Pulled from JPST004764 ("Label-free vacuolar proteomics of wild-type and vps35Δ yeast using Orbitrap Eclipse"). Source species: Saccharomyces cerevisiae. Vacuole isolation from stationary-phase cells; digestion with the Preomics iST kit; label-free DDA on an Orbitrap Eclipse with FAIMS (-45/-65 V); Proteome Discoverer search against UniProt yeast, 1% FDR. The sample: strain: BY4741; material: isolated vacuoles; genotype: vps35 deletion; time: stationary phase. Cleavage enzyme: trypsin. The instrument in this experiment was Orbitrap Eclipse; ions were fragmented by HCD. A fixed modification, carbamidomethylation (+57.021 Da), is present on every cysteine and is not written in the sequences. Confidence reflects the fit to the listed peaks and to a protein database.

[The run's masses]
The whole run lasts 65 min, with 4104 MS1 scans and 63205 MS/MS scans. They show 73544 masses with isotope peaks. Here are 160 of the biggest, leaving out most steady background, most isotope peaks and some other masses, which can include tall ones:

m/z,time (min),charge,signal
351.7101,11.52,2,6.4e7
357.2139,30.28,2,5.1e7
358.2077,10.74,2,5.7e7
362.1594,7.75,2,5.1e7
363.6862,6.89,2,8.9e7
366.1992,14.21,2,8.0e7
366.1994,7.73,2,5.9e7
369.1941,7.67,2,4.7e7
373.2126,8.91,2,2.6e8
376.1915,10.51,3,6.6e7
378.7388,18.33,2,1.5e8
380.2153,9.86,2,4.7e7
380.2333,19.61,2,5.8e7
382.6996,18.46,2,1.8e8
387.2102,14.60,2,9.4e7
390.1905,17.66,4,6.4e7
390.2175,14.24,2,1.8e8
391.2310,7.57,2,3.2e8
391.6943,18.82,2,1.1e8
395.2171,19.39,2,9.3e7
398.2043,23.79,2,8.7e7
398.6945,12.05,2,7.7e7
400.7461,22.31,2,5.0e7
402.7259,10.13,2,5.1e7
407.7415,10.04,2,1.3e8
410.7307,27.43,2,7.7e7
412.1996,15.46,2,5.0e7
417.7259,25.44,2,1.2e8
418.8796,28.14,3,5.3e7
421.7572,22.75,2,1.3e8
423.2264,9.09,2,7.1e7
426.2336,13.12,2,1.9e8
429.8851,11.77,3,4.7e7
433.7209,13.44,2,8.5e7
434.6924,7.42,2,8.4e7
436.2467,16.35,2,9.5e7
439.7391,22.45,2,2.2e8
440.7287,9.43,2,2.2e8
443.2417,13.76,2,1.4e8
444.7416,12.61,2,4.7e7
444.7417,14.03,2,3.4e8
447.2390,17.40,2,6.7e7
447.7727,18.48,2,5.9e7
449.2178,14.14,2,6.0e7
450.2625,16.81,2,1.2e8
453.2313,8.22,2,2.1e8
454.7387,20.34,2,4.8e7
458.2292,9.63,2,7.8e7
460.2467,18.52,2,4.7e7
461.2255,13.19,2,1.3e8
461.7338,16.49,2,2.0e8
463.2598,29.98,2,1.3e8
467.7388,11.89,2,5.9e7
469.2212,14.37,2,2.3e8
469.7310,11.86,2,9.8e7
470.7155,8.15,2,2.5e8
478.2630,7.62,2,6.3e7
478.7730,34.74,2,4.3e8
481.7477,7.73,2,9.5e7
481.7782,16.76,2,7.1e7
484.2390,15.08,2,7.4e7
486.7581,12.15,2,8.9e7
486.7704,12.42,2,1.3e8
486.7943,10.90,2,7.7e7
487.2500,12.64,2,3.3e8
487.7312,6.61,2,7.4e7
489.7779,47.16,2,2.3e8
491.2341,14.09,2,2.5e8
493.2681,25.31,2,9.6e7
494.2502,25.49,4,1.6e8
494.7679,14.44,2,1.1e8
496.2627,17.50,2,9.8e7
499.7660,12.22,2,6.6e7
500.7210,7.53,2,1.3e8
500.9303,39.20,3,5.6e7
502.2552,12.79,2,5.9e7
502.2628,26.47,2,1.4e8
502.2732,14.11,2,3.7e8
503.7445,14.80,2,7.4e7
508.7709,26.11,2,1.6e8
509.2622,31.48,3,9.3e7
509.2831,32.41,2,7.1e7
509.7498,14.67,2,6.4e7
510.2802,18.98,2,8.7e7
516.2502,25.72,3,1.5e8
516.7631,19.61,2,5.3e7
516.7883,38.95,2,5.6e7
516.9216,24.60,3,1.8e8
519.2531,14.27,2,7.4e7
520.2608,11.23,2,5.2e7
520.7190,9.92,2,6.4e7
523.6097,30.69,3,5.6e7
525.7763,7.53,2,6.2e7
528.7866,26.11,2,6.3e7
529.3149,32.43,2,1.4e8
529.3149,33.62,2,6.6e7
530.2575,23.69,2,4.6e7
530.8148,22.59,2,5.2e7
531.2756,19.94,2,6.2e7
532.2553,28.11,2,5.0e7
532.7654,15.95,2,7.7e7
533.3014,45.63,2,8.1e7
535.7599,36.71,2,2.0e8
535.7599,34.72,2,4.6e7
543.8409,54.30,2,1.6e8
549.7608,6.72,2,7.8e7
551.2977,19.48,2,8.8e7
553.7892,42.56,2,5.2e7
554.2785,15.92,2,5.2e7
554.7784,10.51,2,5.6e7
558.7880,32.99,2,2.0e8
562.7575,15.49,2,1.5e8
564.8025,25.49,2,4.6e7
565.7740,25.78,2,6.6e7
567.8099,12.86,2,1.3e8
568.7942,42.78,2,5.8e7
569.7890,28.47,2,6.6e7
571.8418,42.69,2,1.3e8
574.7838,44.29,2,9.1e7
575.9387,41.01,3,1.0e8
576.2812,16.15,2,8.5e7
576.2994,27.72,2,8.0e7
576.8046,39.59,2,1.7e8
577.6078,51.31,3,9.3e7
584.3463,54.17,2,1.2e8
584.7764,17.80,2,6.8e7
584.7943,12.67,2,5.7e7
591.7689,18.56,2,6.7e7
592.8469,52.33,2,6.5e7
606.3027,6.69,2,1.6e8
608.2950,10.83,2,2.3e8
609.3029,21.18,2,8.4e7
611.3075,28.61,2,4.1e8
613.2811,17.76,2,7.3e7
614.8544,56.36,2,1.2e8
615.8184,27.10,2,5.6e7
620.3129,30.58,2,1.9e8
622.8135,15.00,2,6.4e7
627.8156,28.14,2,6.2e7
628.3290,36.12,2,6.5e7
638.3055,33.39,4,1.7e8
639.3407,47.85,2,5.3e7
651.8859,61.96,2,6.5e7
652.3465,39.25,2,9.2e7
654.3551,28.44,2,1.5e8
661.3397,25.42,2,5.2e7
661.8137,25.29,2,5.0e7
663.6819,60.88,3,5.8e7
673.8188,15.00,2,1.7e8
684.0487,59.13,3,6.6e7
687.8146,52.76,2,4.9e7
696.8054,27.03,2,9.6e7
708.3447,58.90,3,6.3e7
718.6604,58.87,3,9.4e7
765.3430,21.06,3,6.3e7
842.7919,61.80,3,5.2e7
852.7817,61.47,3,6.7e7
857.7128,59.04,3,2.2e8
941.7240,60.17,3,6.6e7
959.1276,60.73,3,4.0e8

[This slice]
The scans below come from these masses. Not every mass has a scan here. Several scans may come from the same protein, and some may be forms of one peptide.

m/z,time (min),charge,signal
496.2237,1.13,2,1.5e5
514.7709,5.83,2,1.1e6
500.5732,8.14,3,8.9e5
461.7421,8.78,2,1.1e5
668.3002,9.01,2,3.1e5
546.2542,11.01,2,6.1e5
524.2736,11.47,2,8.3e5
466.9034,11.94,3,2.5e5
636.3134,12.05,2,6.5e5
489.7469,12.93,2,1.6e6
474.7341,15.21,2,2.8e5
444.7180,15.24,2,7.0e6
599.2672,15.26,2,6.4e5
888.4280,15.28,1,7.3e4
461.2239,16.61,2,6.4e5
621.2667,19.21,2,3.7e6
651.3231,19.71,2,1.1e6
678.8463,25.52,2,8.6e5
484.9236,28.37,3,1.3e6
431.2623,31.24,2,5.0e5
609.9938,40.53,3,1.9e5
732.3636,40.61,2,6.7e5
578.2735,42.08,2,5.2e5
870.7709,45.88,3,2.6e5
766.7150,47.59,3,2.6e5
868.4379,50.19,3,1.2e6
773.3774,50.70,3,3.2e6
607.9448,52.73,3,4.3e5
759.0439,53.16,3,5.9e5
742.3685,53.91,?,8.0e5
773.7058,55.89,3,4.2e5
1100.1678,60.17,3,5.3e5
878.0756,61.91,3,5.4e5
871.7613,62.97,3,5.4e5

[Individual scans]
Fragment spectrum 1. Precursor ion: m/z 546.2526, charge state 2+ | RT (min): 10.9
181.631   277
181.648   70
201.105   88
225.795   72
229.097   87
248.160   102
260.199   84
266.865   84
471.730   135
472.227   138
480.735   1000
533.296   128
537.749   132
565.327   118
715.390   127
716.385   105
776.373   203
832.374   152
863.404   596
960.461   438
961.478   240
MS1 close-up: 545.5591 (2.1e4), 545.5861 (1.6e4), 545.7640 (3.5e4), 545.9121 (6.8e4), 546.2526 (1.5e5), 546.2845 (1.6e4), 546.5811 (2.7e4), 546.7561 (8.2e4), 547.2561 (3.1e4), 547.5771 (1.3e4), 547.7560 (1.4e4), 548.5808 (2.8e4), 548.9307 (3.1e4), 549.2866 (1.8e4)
Leading candidate: MPSNEDVATK (prob. 99%)
Labelled peaks: 201.11 = a2+, 229.10 = b2+, 248.16 = y2+, 471.73 = y9-H2O++, 472.23 = y9-NH3++, 480.74 = y9++, 533.30 = y5+, 537.75 = precursor-NH3++, 776.37 = y7+, 863.40 = y8+, 960.46 = y9+

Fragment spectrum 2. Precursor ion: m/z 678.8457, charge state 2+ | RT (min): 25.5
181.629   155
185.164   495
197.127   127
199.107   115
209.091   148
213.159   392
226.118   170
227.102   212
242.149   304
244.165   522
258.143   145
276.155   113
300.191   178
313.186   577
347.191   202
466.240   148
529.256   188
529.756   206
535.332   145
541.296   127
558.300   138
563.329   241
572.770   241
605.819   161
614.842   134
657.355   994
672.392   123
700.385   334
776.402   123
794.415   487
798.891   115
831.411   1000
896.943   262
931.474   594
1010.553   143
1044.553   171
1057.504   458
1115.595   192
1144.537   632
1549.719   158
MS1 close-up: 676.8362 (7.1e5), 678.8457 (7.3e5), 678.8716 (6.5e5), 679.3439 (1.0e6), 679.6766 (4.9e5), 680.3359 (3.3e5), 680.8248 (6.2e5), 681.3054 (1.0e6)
Leading candidate: IVSPEPSEEELK (prob. 80%); else IVSPEPSEELEK (prob. 10%)
Labelled peaks (top candidate): 185.16 = a2+, 213.16 = b2+, 300.19 = b3+, 529.26 = y9++, 529.76 = y9++ isotope, 572.77 = y10++, 831.41 = y7+, 1057.50 = y9+, 1144.54 = y10+

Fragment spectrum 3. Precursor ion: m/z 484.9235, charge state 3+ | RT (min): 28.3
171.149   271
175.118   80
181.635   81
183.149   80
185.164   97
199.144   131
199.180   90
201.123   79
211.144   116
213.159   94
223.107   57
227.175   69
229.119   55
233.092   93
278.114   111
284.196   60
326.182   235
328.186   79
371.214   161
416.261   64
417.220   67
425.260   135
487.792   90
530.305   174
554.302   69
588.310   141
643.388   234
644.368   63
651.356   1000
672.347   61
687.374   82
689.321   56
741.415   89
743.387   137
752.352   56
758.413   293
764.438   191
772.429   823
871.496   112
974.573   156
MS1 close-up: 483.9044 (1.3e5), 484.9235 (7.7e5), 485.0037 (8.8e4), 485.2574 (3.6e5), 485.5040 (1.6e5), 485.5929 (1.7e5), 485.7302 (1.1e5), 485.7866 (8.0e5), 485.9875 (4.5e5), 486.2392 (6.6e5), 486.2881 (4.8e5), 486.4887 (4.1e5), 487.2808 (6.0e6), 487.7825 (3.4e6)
Leading candidate: YNNSPLLPEHIR (prob. 99%)
Labelled peaks: 175.12 = y1+, 278.11 = b2+, 326.18 = y5++, 425.26 = y3+, 487.79 = y8++, 554.30 = y4+, 651.36 = y5+, 689.32 = b6+, 764.44 = y6+, 974.57 = y8+

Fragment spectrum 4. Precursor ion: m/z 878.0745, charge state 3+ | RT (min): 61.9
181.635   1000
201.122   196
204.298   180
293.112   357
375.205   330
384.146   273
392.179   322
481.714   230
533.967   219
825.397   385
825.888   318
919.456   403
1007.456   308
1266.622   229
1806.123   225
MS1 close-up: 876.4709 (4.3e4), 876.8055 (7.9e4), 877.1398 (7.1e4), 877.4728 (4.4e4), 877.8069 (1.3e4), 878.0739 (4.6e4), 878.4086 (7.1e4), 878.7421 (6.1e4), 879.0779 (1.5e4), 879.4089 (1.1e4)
Leading candidate: DLYEVTFDGPNDPLHPFNWPMK (prob. 60%)
Labelled peaks: 201.12 = a2+, 375.21 = y3+, 392.18 = b3+, 825.40 = y14++, 919.46 = y7+, 1266.62 = y10+

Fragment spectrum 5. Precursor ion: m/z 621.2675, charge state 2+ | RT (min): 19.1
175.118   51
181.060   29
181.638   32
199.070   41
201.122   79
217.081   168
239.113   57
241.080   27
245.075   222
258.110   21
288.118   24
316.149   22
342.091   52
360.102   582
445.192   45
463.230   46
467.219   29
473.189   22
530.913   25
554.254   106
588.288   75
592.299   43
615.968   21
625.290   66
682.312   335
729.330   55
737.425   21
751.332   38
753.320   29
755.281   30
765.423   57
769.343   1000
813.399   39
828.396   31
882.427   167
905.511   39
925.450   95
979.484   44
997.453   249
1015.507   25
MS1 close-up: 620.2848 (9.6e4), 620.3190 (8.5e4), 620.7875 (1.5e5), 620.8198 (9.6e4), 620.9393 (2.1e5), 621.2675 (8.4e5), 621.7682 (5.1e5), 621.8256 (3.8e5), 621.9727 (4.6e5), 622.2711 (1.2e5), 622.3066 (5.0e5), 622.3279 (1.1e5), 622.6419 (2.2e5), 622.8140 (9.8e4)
Leading candidate: DEDISGASYER (prob. 99%)
Labelled peaks: 175.12 = y1+, 201.12 = IS internal, 217.08 = a2+, 245.08 = b2+, 316.15 = DIS internal, 342.09 = b3-H2O+, 360.10 = b3+, 445.19 = a4+, 467.22 = y3+, 473.19 = b4+, 554.25 = y4+, 625.29 = y5+, 682.31 = y6+, 751.33 = y7-H2O+, 769.34 = y7+, 882.43 = y8+, 997.45 = y9+

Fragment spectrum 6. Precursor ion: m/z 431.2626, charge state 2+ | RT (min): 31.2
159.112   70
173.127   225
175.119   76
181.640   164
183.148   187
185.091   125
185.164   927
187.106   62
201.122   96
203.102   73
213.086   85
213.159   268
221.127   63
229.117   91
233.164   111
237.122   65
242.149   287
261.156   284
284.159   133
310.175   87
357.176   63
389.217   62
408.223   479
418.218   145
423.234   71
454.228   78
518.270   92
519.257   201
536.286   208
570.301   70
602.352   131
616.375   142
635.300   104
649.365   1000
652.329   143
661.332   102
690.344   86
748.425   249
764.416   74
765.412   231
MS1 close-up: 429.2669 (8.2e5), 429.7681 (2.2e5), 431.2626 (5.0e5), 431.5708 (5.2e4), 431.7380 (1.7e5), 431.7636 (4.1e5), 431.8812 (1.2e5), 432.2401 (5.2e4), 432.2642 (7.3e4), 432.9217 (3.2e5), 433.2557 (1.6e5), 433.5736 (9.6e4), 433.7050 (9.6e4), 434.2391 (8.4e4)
Leading candidate: LVLQFNK (prob. 99%)
Labelled peaks: 185.16 = a2+, 213.16 = b2+, 242.15 = LQ internal, 261.16 = y2+, 389.22 = LQF internal, 408.22 = y3+, 518.27 = y4-H2O+, 519.26 = y4-NH3+, 536.29 = y4+, 649.37 = y5+, 748.43 = y6+

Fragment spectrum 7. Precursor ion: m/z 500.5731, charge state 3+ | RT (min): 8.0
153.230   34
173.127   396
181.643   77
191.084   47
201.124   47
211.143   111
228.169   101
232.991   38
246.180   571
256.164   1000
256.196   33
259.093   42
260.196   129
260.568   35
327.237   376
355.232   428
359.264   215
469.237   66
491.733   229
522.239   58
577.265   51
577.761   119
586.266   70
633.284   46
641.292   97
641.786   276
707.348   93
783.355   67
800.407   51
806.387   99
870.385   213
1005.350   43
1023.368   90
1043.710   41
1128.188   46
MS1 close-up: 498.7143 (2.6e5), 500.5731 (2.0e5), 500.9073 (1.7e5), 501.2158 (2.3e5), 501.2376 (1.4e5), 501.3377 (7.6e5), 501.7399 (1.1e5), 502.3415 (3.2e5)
Leading candidate: SLQQSDHNSQDLK (prob. 90%)
Labelled peaks: 173.13 = a2+, 201.12 = b2+, 260.20 = y2+, 522.24 = y9++, 577.27 = y10-H2O++, 577.76 = y10-NH3++, 586.27 = y10++, 641.29 = b6-H2O+, 641.79 = y11-NH3++

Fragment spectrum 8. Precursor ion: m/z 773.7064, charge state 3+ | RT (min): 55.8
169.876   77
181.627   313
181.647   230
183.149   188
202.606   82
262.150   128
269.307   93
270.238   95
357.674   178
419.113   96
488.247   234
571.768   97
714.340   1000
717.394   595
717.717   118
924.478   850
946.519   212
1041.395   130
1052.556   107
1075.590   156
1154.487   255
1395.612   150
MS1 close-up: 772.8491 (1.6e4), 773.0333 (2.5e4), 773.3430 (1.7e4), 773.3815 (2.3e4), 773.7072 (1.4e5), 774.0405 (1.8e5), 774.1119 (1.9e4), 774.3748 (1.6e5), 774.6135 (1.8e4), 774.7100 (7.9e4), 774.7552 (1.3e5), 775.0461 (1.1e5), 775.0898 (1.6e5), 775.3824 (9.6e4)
Leading candidate: CEQ(+0.98)VAEHWLLQPLPEPESR (prob. 75%)
Labelled peaks: 262.15 = y2+, 357.67 = y6++, 488.25 = y4+, 714.34 = y6+, 924.48 = y8+, 1041.40 = b8+, 1154.49 = b9+, 1395.61 = b11+

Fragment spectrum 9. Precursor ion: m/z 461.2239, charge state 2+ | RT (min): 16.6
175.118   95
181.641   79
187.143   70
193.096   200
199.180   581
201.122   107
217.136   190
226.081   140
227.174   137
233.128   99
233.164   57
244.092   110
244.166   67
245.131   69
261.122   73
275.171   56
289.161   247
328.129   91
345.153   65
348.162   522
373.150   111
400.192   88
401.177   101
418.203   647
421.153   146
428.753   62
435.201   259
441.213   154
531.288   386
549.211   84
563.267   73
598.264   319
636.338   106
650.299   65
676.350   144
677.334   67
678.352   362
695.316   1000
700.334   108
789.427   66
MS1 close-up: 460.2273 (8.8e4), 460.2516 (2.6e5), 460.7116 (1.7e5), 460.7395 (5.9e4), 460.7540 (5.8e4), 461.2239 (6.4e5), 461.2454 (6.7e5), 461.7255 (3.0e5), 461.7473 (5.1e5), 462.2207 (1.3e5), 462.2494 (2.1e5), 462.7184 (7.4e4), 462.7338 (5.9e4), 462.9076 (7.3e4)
Leading candidate: ENFIENR (prob. 99%)
Labelled peaks: 175.12 = y1+, 226.08 = b2-H2O+, 244.09 = b2+, 289.16 = y2+, 373.15 = b3-H2O+, 400.19 = y3-H2O+, 401.18 = y3-NH3+, 418.20 = y3+, 531.29 = y4+, 678.35 = y5+

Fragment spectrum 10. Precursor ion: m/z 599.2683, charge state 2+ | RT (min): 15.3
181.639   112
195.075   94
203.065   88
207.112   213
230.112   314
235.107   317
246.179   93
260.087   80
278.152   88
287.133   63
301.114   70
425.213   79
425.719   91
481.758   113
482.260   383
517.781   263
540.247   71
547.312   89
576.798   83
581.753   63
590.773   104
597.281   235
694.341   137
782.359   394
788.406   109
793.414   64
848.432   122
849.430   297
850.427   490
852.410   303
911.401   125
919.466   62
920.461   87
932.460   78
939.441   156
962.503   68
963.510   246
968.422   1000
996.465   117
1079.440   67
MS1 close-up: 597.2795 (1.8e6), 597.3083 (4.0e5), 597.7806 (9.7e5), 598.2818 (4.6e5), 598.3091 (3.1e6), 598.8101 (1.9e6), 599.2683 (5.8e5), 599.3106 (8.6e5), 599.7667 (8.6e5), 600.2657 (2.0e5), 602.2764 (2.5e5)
Leading candidate: TQGEGQGSMFR (prob. 90%)
Labelled peaks: 230.11 = b2+, 287.13 = b3+, 597.28 = y5+, 782.36 = y7+, 911.40 = y8+, 968.42 = y9+

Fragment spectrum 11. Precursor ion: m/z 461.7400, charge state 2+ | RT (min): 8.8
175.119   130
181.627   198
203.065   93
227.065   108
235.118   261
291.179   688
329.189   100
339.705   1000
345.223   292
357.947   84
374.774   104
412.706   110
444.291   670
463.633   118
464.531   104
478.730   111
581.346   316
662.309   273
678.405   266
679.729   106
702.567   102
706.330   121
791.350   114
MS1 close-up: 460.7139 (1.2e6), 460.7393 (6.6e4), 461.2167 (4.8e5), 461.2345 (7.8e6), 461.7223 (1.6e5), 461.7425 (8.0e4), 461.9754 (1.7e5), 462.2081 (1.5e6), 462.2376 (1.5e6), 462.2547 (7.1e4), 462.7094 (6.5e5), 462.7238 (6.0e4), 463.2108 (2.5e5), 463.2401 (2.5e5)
Leading candidate: EDPHVAVR (prob. 99%)
Labelled peaks: 175.12 = y1+, 227.07 = b2-H2O+, 235.12 = PH internal, 291.18 = y5++, 339.71 = y6++, 345.22 = y3+, 444.29 = y4+, 581.35 = y5+, 678.41 = y6+

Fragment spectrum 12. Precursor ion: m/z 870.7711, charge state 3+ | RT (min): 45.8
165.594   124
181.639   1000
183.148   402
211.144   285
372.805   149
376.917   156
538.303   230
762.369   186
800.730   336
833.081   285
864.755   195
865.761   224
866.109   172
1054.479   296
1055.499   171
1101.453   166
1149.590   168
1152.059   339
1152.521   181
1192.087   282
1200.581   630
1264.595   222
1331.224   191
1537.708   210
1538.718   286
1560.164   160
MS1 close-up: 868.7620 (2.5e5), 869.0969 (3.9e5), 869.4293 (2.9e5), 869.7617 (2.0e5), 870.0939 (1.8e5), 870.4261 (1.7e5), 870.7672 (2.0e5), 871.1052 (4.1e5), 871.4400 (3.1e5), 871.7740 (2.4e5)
Leading candidate: unknown

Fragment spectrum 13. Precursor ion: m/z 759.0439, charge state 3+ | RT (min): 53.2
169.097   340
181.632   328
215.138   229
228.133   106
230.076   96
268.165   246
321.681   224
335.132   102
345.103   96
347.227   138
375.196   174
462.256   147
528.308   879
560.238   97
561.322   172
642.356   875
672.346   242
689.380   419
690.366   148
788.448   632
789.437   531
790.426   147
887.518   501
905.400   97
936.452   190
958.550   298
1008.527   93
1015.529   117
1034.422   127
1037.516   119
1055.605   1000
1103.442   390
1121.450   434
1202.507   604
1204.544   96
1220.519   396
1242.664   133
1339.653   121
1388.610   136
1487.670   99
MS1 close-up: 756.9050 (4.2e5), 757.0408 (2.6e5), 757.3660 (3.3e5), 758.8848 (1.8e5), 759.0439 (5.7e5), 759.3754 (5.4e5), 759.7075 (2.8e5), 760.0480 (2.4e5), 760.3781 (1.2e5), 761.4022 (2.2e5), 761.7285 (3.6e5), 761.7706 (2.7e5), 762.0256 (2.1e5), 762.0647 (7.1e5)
Leading candidate: DNDFIYHESVPAVVQVDSIK (prob. 99%)
Labelled peaks: 169.10 = PA internal, 228.13 = VQ internal, 230.08 = b2+, 268.17 = VPA internal, 345.10 = b3+, 347.23 = y3+, 462.26 = y4+, 528.31 = y10++, 561.32 = y5+, 672.35 = y6-NH3+, 689.38 = y6+, 788.45 = y7+, 887.52 = y8+, 958.55 = y9+, 1034.42 = b8+, 1055.61 = y10+, 1103.44 = b9-H2O+, 1121.45 = b9+, 1202.51 = b10-H2O+, 1220.52 = b10+, 1388.61 = b12+, 1487.67 = b13+

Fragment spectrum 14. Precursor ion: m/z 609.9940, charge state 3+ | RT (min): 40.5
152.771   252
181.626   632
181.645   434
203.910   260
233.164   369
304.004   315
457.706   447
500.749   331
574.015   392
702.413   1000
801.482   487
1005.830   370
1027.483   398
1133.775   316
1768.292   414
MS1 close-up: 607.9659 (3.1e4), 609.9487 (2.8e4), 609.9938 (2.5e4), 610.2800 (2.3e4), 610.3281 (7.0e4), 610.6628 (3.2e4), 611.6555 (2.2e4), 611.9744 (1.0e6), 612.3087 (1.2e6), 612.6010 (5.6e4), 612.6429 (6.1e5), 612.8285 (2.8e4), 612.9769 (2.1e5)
Leading candidate: LNHRDDYLVSDLIVR (prob. 60%)
Labelled peaks: 457.71 = b7++, 702.41 = y6+, 801.48 = y7+, 1027.48 = b8+

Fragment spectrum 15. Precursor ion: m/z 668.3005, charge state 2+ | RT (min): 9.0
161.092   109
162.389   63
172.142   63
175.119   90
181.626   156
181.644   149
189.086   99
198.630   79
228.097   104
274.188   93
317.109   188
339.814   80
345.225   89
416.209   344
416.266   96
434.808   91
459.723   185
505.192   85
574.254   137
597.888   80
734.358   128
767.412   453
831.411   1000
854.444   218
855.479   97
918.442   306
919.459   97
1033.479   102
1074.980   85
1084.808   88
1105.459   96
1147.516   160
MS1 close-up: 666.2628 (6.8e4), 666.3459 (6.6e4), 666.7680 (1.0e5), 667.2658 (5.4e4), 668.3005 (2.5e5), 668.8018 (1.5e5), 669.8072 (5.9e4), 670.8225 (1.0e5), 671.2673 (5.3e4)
Leading candidate: TSGGDSPGM(+15.99)NAAVR (prob. 99%)
Labelled peaks: 161.09 = a2+, 175.12 = y1+, 189.09 = b2+, 228.10 = b3-H2O+, 274.19 = y2+, 317.11 = SGGD internal, 345.23 = y3+, 416.21 = y8++, 416.27 = y4+, 459.72 = y9++, 505.19 = b6+, 574.25 = y12++, 734.36 = y7+, 767.41 = y8-CH4SO+, 831.41 = y8+, 854.44 = y9-CH4SO+, 918.44 = y9+, 1033.48 = y10+, 1147.52 = y12+

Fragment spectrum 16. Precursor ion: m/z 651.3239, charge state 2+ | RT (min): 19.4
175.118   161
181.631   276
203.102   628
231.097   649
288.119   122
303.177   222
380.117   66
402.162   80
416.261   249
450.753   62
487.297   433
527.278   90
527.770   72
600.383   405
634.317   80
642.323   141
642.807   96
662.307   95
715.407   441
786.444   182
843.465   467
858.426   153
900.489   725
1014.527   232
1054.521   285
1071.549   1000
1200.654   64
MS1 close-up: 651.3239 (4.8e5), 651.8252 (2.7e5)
Leading candidate: TEGNGGADLAIQR (prob. 99%)
Labelled peaks: 175.12 = y1+, 203.10 = a2+, 231.10 = b2+, 288.12 = b3+, 303.18 = y2+, 402.16 = b4+, 416.26 = y3+, 450.75 = y9++, 487.30 = y4+, 527.28 = y11-H2O++, 527.77 = y11-NH3++, 600.38 = y5+, 642.32 = precursor-H2O++, 642.81 = precursor-NH3++, 715.41 = y6+, 786.44 = y7+, 843.47 = y8+, 900.49 = y9+, 1014.53 = y10+, 1054.52 = y11-NH3+, 1071.55 = y11+

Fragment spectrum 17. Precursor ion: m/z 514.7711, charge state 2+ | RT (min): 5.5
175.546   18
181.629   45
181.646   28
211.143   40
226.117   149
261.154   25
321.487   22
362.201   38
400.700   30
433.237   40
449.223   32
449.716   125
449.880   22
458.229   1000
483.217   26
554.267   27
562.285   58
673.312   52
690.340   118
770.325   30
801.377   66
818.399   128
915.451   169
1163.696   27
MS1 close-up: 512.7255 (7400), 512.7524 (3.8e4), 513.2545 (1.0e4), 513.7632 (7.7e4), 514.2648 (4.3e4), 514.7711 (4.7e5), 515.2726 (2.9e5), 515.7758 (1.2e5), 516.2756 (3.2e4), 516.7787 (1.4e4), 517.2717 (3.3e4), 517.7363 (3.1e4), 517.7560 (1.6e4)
Leading candidate: IPQQEATNK (prob. 99%)
Labelled peaks: 211.14 = b2+, 226.12 = PQ internal, 261.15 = y2+, 362.20 = y3+, 400.70 = y7-H2O++, 433.24 = y4+, 449.22 = y8-H2O++, 449.72 = y8-NH3++, 458.23 = y8++, 483.22 = PQQE internal, 562.29 = y5+, 673.31 = y6-NH3+, 690.34 = y6+, 801.38 = y7-NH3+, 818.40 = y7+, 915.45 = y8+

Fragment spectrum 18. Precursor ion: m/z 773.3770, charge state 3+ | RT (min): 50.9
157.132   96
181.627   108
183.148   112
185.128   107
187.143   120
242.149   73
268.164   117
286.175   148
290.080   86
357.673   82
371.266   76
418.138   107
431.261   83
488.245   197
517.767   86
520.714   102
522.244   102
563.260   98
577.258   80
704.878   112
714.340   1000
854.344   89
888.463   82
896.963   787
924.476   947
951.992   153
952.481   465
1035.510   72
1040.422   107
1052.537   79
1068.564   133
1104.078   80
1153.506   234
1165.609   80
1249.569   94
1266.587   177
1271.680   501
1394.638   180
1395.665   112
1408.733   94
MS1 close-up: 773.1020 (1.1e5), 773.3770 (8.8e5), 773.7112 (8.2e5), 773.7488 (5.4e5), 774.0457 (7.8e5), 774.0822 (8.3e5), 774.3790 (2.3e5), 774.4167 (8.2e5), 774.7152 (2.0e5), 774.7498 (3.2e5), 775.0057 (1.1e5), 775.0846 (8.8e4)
Leading candidate: CEQVAEHWLLQPLPEPESR (prob. 99%)
Labelled peaks: 242.15 = LQ internal, 290.08 = b2+, 357.67 = y6++, 418.14 = b3+, 488.25 = y4+, 517.77 = y9-H2O++, 520.71 = b8++, 577.26 = b9++, 714.34 = y6+, 854.34 = b7+, 924.48 = y8+, 1035.51 = y9-NH3+, 1040.42 = b8+, 1052.54 = y9+, 1153.51 = b9+, 1165.61 = y10+, 1249.57 = b10-NH3+, 1266.59 = b10+, 1394.64 = b11+

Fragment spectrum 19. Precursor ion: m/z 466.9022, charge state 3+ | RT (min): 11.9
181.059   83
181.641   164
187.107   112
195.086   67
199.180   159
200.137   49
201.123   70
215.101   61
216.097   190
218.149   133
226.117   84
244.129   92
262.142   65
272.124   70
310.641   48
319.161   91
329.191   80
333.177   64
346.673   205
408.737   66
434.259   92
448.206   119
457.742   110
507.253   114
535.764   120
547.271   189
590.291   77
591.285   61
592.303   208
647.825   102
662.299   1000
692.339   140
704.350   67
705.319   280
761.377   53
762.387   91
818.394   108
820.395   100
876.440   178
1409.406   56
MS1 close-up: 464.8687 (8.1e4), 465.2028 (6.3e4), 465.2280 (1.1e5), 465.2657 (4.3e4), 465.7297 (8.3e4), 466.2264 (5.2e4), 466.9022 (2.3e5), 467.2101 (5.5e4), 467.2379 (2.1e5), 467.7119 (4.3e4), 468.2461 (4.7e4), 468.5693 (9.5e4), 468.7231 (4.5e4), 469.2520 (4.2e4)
Leading candidate: SQLGHNVNDSSLK (prob. 99%)
Labelled peaks: 216.10 = b2+, 310.64 = b6-NH3++, 434.26 = y4+, 507.25 = y9++, 535.76 = y10++, 592.30 = y11++, 647.83 = y12-NH3++, 876.44 = y8+

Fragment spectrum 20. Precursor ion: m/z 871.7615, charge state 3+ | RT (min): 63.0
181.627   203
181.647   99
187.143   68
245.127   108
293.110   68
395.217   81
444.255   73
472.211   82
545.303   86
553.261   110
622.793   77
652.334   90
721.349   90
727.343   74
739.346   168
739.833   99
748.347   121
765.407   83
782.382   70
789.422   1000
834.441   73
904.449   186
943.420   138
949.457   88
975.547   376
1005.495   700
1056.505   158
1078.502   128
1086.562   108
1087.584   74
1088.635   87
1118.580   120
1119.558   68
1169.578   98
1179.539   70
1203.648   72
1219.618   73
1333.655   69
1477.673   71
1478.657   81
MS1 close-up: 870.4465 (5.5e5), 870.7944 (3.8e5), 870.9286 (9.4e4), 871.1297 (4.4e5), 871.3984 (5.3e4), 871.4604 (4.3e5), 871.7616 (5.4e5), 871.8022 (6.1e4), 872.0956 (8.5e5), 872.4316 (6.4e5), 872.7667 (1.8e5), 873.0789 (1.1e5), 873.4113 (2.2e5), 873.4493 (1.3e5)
Leading candidate: FPFLTDIDETTNTITDPFTTAPR (prob. 99%)
Labelled peaks: 245.13 = b2+, 395.22 = y7++, 444.26 = y4+, 545.30 = y5+, 721.35 = b6+, 789.42 = y7+, 834.44 = b7+, 904.45 = y8+, 949.46 = b8+, 1005.50 = y9+, 1078.50 = b9+, 1118.58 = y10+, 1179.54 = b10+, 1219.62 = y11+, 1333.66 = y12+, 1477.67 = b13-H2O+, 1478.66 = b13-NH3+

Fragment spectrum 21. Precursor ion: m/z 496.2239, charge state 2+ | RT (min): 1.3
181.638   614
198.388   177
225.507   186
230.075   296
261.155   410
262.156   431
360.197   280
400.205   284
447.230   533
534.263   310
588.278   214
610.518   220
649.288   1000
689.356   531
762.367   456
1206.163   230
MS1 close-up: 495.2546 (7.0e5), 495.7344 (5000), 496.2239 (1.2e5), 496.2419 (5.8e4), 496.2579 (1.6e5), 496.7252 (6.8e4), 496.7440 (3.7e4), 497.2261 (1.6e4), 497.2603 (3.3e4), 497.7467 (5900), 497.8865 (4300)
Leading candidate: NDLDSSNAR (prob. 99%)
Labelled peaks: 230.08 = b2+, 360.20 = y3+, 447.23 = y4+, 534.26 = y5+, 649.29 = y6+, 762.37 = y7+

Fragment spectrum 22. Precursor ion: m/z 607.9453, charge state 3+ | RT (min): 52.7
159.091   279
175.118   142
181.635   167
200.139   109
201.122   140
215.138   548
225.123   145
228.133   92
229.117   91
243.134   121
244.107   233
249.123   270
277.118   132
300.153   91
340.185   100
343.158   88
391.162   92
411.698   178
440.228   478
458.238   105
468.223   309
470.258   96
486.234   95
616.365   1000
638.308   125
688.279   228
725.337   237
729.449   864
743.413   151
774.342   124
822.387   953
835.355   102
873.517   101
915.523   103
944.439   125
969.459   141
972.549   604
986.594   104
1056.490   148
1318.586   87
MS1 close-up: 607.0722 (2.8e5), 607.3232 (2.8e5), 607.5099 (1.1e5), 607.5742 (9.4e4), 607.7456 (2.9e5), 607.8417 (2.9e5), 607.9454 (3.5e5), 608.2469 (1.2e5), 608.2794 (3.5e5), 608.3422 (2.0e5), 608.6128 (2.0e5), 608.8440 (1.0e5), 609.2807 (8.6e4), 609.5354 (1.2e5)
Leading candidate: FENLDFSFPSYYHR (prob. 99%)
Labelled peaks: 175.12 = y1+, 249.12 = a2+, 277.12 = b2+, 391.16 = b3+, 411.70 = y6++, 486.23 = b4-H2O+, 638.31 = y4+, 725.34 = y5+, 822.39 = y6+, 835.36 = b7-H2O+, 969.46 = y7+, 1056.49 = y8+, 1318.59 = y10+
Probable co-eluting peptide: ELGWIGAEVIK/2 at m/z 607.84, with 243.13 = b2+, 300.15 = b3+, 616.37 = y6+, 729.45 = y7+, 972.55 = y9+

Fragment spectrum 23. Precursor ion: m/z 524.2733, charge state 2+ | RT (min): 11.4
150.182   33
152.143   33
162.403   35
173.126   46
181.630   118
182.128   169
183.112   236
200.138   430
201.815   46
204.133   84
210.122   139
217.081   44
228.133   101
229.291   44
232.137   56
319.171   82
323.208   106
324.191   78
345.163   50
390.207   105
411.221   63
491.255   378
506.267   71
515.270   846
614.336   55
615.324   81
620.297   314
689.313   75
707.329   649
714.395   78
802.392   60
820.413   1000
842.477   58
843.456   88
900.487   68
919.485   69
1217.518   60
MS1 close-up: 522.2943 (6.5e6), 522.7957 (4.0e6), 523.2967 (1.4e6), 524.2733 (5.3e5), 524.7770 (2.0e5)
Leading candidate: QVLSETASGR (prob. 99%)
Labelled peaks: 200.14 = a2+, 210.12 = b2-H2O+, 217.08 = SE internal, 228.13 = b2+, 232.14 = y2+, 319.17 = y3+, 323.21 = b3-H2O+, 324.19 = b3-NH3+, 345.16 = y7-H2O++, 390.21 = y4+, 411.22 = b4-NH3+, 491.26 = y5+, 515.27 = precursor-H2O++, 620.30 = y6+, 689.31 = y7-H2O+, 707.33 = y7+, 820.41 = y8+, 919.49 = y9+

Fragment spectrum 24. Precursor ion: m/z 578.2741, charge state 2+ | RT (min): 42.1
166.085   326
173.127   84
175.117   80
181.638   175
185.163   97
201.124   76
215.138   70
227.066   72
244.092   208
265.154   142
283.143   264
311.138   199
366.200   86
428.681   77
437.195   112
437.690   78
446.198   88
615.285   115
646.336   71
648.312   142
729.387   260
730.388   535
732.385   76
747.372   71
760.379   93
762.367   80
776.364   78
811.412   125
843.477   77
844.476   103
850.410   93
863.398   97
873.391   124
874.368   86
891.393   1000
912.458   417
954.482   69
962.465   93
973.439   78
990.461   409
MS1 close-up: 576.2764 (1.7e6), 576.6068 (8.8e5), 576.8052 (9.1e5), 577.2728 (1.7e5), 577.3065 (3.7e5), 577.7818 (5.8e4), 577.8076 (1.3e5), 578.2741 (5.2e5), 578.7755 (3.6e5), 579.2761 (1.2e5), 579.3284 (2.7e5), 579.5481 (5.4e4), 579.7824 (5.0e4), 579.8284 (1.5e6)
Leading candidate: DQTNRFEVF (prob. 99%)
Labelled peaks: 166.09 = y1+, 227.07 = b2-NH3+, 244.09 = b2+, 265.15 = y2+, 437.20 = b7-H2O++, 437.69 = b7-NH3++, 446.20 = b7++, 615.29 = b5+, 811.41 = y6+, 863.40 = a7+, 873.39 = b7-H2O+, 874.37 = b7-NH3+, 891.39 = b7+, 912.46 = y7+, 962.47 = a8+, 973.44 = b8-NH3+, 990.46 = b8+

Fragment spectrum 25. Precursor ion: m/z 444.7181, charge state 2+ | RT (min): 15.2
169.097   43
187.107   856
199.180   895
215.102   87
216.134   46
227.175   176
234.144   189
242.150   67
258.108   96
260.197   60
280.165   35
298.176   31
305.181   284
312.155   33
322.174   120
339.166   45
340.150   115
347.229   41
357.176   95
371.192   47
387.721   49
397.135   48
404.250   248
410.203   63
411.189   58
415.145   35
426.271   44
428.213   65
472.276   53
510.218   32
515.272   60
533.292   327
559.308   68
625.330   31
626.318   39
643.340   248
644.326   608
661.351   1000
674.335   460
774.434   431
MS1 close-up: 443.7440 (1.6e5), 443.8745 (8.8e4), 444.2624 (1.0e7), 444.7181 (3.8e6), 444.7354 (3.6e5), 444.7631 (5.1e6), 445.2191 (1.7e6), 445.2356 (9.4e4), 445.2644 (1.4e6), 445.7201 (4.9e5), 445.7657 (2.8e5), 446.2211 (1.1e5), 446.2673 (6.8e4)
Leading candidate: DVDDPSLK (prob. 95%)
Labelled peaks: 187.11 = a2+, 215.10 = b2+, 260.20 = y2+, 280.17 = PSL-H2O internal, 298.18 = PSL internal, 347.23 = y3+, 415.15 = DDPS internal, 426.27 = y4-H2O+, 559.31 = y5+, 674.34 = y6+

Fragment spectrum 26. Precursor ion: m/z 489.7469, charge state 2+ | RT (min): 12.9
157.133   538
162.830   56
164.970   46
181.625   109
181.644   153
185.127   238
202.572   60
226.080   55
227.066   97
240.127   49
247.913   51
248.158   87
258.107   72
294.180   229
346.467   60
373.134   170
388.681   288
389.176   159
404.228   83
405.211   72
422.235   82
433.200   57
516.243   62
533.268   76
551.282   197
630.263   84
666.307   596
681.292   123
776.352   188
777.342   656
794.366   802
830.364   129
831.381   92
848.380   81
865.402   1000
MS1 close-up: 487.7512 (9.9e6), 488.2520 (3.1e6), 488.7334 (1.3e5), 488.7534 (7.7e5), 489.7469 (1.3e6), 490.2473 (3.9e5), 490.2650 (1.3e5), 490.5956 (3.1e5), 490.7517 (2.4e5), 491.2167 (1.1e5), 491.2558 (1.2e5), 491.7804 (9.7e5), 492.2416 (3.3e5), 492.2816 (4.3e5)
Leading candidate: LAQDEQFK (prob. 99%)
Labelled peaks: 157.13 = a2+, 185.13 = b2+, 258.11 = EQ internal, 294.18 = y2+, 373.13 = QDE internal, 388.68 = y6-H2O++, 389.18 = y6-NH3++, 404.23 = y3-H2O+, 405.21 = y3-NH3+, 422.24 = y3+, 433.20 = y7++, 533.27 = y4-H2O+, 551.28 = y4+, 666.31 = y5+, 776.35 = y6-H2O+, 777.34 = y6-NH3+, 794.37 = y6+, 848.38 = y7-NH3+, 865.40 = y7+

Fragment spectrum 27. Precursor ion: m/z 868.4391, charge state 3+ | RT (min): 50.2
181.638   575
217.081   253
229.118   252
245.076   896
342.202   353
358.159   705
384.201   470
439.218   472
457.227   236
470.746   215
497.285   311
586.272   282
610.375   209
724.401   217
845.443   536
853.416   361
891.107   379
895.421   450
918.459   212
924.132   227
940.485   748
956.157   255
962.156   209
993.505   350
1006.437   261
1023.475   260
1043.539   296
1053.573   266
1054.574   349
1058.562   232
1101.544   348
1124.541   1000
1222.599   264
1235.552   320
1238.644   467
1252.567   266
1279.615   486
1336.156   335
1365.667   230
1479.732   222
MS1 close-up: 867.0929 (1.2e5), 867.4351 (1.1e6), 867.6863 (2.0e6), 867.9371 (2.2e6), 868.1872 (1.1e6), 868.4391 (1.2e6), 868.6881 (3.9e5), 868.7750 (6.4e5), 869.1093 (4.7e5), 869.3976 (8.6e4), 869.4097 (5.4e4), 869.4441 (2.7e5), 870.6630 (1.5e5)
Leading candidate: FVHIINTDIANLQTQNDNLYEK (prob. 99%)
Labelled peaks: 217.08 = TD internal, 229.12 = DI internal, 384.20 = b3+, 439.22 = y3+, 470.75 = b8++, 497.29 = b4+, 610.38 = b5+, 724.40 = b6+, 895.42 = y7+, 940.49 = b8+, 1006.44 = y8-NH3+, 1023.48 = y8+, 1053.57 = b9+, 1054.57 = b9+ isotope, 1101.54 = y19-H2O++, 1124.54 = y9+, 1235.55 = y10-NH3+, 1238.64 = b11+, 1252.57 = y10+, 1365.67 = y11+, 1479.73 = y12+

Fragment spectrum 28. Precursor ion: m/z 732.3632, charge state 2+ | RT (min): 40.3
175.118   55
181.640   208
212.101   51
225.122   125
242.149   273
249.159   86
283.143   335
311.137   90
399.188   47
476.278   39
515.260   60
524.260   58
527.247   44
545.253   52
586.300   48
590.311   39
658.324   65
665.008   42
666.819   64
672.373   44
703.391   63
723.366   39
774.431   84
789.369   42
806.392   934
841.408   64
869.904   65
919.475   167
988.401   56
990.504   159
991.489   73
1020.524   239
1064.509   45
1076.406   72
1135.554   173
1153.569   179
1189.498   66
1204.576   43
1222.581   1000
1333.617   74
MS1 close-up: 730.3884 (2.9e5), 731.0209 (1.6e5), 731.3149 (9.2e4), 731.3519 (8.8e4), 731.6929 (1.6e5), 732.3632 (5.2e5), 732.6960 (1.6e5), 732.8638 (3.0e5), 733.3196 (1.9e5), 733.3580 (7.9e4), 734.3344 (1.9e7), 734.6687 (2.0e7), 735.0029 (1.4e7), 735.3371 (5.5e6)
Leading candidate: LQSDTLPNAYWR (prob. 99%)
Labelled peaks: 175.12 = y1+, 212.10 = PN internal, 225.12 = b2-NH3+, 242.15 = b2+, 524.26 = y3+, 527.25 = b5-H2O+, 545.25 = b5+, 666.82 = y11-H2O++, 723.37 = precursor-H2O++, 789.37 = y6-NH3+, 806.39 = y6+, 919.48 = y7+, 1020.52 = y8+, 1135.55 = y9+, 1204.58 = y10-H2O+, 1222.58 = y10+, 1333.62 = y11-NH3+

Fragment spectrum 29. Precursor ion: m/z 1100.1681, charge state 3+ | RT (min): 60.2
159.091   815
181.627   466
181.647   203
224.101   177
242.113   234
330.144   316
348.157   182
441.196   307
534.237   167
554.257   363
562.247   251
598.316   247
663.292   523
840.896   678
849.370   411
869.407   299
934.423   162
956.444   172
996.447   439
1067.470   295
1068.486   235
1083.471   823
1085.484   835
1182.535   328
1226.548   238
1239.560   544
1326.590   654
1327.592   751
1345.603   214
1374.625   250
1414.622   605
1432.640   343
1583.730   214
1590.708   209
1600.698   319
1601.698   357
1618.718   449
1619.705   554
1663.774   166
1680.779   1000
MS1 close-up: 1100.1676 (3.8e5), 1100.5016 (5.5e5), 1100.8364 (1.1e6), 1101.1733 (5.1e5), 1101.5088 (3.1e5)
Leading candidate: LSSEHPFASEPYSWPGSLSGVSFWTNGDEK (prob. 99%)
Labelled peaks: 159.09 = imm. W, 224.10 = PGS-H2O internal, 242.11 = PGS internal, 330.14 = PYS-H2O internal, 348.16 = PYS internal, 534.24 = b10-H2O++, 554.26 = b5+, 562.25 = y5+, 663.29 = y6+, 840.90 = y16++, 849.37 = y7+, 869.41 = b8+, 956.44 = b9+, 996.45 = y8+, 1067.47 = b10-H2O+, 1083.47 = y9+, 1085.48 = b10+, 1182.54 = b11+, 1239.56 = y11+, 1326.59 = y12+, 1327.59 = b12-H2O+, 1345.60 = b12+, 1414.62 = b13-H2O+, 1432.64 = b13+, 1583.73 = y15+, 1590.71 = a14+, 1600.70 = b14-H2O+, 1601.70 = b14-H2O+ isotope, 1618.72 = b14+, 1663.77 = y16-NH3+, 1680.78 = y16+

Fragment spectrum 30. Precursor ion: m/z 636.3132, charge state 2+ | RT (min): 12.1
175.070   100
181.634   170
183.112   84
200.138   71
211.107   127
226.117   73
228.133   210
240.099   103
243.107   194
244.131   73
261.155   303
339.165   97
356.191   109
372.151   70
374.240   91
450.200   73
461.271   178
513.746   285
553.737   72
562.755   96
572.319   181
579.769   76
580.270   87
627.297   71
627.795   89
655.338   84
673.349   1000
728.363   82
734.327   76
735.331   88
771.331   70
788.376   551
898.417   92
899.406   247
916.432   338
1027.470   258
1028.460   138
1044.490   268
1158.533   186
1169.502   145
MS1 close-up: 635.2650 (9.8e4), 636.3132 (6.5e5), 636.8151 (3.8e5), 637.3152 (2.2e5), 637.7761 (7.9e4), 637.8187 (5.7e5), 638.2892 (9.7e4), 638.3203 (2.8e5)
Leading candidate: INQQDPDSINK (prob. 99%)
Labelled peaks: 200.14 = a2+, 211.11 = b2-NH3+, 228.13 = b2+, 243.11 = NQ internal, 244.13 = y2-NH3+, 261.16 = y2+, 339.17 = b3-NH3+, 356.19 = b3+, 372.15 = QQD internal, 374.24 = y3+, 461.27 = y4+, 513.75 = y9-H2O++, 579.77 = y10++, 580.27 = y10++ isotope, 627.80 = precursor-NH3++, 655.34 = y6-H2O+, 673.35 = y6+, 788.38 = y7+, 898.42 = y8-H2O+, 899.41 = y8-NH3+, 916.43 = y8+, 1027.47 = y9-NH3+, 1044.49 = y9+, 1158.53 = y10+

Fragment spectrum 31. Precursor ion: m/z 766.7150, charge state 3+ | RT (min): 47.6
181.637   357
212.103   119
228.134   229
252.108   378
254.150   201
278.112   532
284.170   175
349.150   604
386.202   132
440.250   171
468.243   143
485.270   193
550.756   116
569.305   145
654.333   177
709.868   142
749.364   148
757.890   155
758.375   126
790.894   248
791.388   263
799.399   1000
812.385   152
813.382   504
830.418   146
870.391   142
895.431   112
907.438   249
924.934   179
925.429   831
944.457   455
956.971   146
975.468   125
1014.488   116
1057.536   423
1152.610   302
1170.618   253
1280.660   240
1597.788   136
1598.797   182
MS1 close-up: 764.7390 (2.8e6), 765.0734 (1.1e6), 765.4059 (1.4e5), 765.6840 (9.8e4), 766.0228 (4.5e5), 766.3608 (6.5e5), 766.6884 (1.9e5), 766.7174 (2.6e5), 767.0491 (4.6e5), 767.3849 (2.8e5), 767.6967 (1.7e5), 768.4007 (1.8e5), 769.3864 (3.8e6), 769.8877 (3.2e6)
Leading candidate: ASLNVSEPNSELLNNFADVHK (prob. 90%)
Labelled peaks: 212.10 = PN internal, 228.13 = LN internal, 254.15 = b3-H2O+, 284.17 = y2+, 386.20 = b4+, 468.24 = b5-NH3+, 485.27 = b5+, 569.31 = y5+, 790.89 = y14-NH3++, 799.40 = y14++, 813.38 = y7-NH3+, 830.42 = y7+, 907.44 = y16++, 944.46 = y8+, 956.97 = y17++, 1057.54 = y9+, 1152.61 = y10-H2O+, 1170.62 = y10+, 1597.79 = y14+, 1598.80 = y14+ isotope

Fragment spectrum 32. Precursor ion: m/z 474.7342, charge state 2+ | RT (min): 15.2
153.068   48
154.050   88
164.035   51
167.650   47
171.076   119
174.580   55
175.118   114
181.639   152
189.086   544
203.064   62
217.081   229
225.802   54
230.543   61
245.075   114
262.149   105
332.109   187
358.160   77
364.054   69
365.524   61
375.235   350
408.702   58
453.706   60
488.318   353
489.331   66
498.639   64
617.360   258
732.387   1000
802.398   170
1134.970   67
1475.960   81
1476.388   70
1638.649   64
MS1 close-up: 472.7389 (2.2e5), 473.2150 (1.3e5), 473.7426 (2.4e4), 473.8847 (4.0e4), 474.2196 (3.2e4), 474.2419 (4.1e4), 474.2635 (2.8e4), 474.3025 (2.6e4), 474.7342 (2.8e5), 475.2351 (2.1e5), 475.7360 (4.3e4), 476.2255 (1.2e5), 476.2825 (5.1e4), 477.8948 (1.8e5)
Leading candidate: SEDEIISR (prob. 99%)
Labelled peaks: 175.12 = y1+, 189.09 = a2+, 217.08 = b2+, 245.08 = ED internal, 262.15 = y2+, 332.11 = b3+, 358.16 = DEI internal, 375.24 = y3+, 488.32 = y4+, 617.36 = y5+, 732.39 = y6+

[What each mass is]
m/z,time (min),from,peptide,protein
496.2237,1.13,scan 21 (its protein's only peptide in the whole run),NDLDSSNAR,RRS1 (rests on one peptide)
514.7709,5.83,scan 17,IPQQEATNK,PFK1
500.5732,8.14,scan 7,SLQQSDHNSQDLK,TAF11
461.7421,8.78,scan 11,EDPHVAVR,LIA1
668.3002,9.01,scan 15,TSGGDSPGM(+15.99)NAAVR,PFK1
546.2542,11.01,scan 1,MPSNEDVATK,EGD2
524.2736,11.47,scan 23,QVLSETASGR,PBP4
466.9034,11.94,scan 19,SQLGHNVNDSSLK,NDC80
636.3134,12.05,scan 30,INQQDPDSINK,TAF11
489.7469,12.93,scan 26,LAQDEQFK,TAF11
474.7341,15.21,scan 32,SEDEIISR,PFK1
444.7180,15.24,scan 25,DVDDPSLK,PMT4
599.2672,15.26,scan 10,TQGEGQGSMFR,TAF11
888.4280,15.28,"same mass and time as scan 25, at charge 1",DVDDPSLK,PMT4
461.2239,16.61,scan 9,ENFIENR,VPS5
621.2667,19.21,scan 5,DEDISGASYER,PMT4
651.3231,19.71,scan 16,TEGNGGADLAIQR,TPO1
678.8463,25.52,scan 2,IVSPEPSEEELK (uncertain),"ASK10, if the peptide is right"
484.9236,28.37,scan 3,YNNSPLLPEHIR,TAF11
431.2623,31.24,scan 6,LVLQFNK,TAF11 (or a close relative)
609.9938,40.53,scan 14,LNHRDDYLVSDLIVR (uncertain),"NNF2, if the peptide is right"
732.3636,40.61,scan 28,LQSDTLPNAYWR,TAF11
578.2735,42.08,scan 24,DQTNRFEVF,TAF11
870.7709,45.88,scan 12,unknown,-
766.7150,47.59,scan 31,ASLNVSEPNSELLNNFADVHK,VPS5
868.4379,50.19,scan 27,FVHIINTDIANLQTQNDNLYEK,NDC80
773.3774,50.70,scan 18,CEQVAEHWLLQPLPEPESR,PMT4
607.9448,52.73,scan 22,FENLDFSFPSYYHR,NNF2
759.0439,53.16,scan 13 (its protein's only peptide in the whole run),DNDFIYHESVPAVVQVDSIK,BRO1 (rests on one peptide)
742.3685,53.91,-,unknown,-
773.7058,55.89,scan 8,CEQ(+0.98)VAEHWLLQPLPEPESR (uncertain),"PMT4, if the peptide is right"
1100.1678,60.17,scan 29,LSSEHPFASEPYSWPGSLSGVSFWTNGDEK,PMT4
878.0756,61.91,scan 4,DLYEVTFDGPNDPLHPFNWPMK (uncertain),"TPO1, if the peptide is right"
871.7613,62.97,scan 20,FPFLTDIDETTNTITDPFTTAPR,ASK10

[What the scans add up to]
- Scans 3, 6, 7, 10, 24, 26, 28 and 30: 8 peptides of Transcription initiation factor TFIID subunit 11 (TAF11, Q04226). These scans cover residues 74-84, 118-125, 134-142, 269-281, 291-297, 305-316 and 324-346 of its 346 residues. 1 of the peptides could also come from a close relative.
- Scans 5, 18, 25 and 29: 4 peptides of Dolichyl-phosphate-mannose--protein mannosyltransferase 4 (PMT4, P46971). These scans cover residues 18-25, 33-51, 559-588 and 696-706 of its 762 residues. Scan 8 may belong here too.
- Scans 9 and 31: 2 peptides of Vacuolar protein sorting-associated protein 5 (VPS5, Q92331). These scans cover residues 354-360 and 511-531 of its 675 residues.
- Scans 15, 17 and 32: 3 peptides of ATP-dependent 6-phosphofructokinase subunit alpha (PFK1, P16861). These scans cover residues 81-89, 179-186 and 212-225 of its 987 residues.
- Scans 19 and 27: 2 peptides of Kinetochore protein NDC80 (NDC80, P40460). These scans cover residues 311-332 and 477-489 of its 691 residues.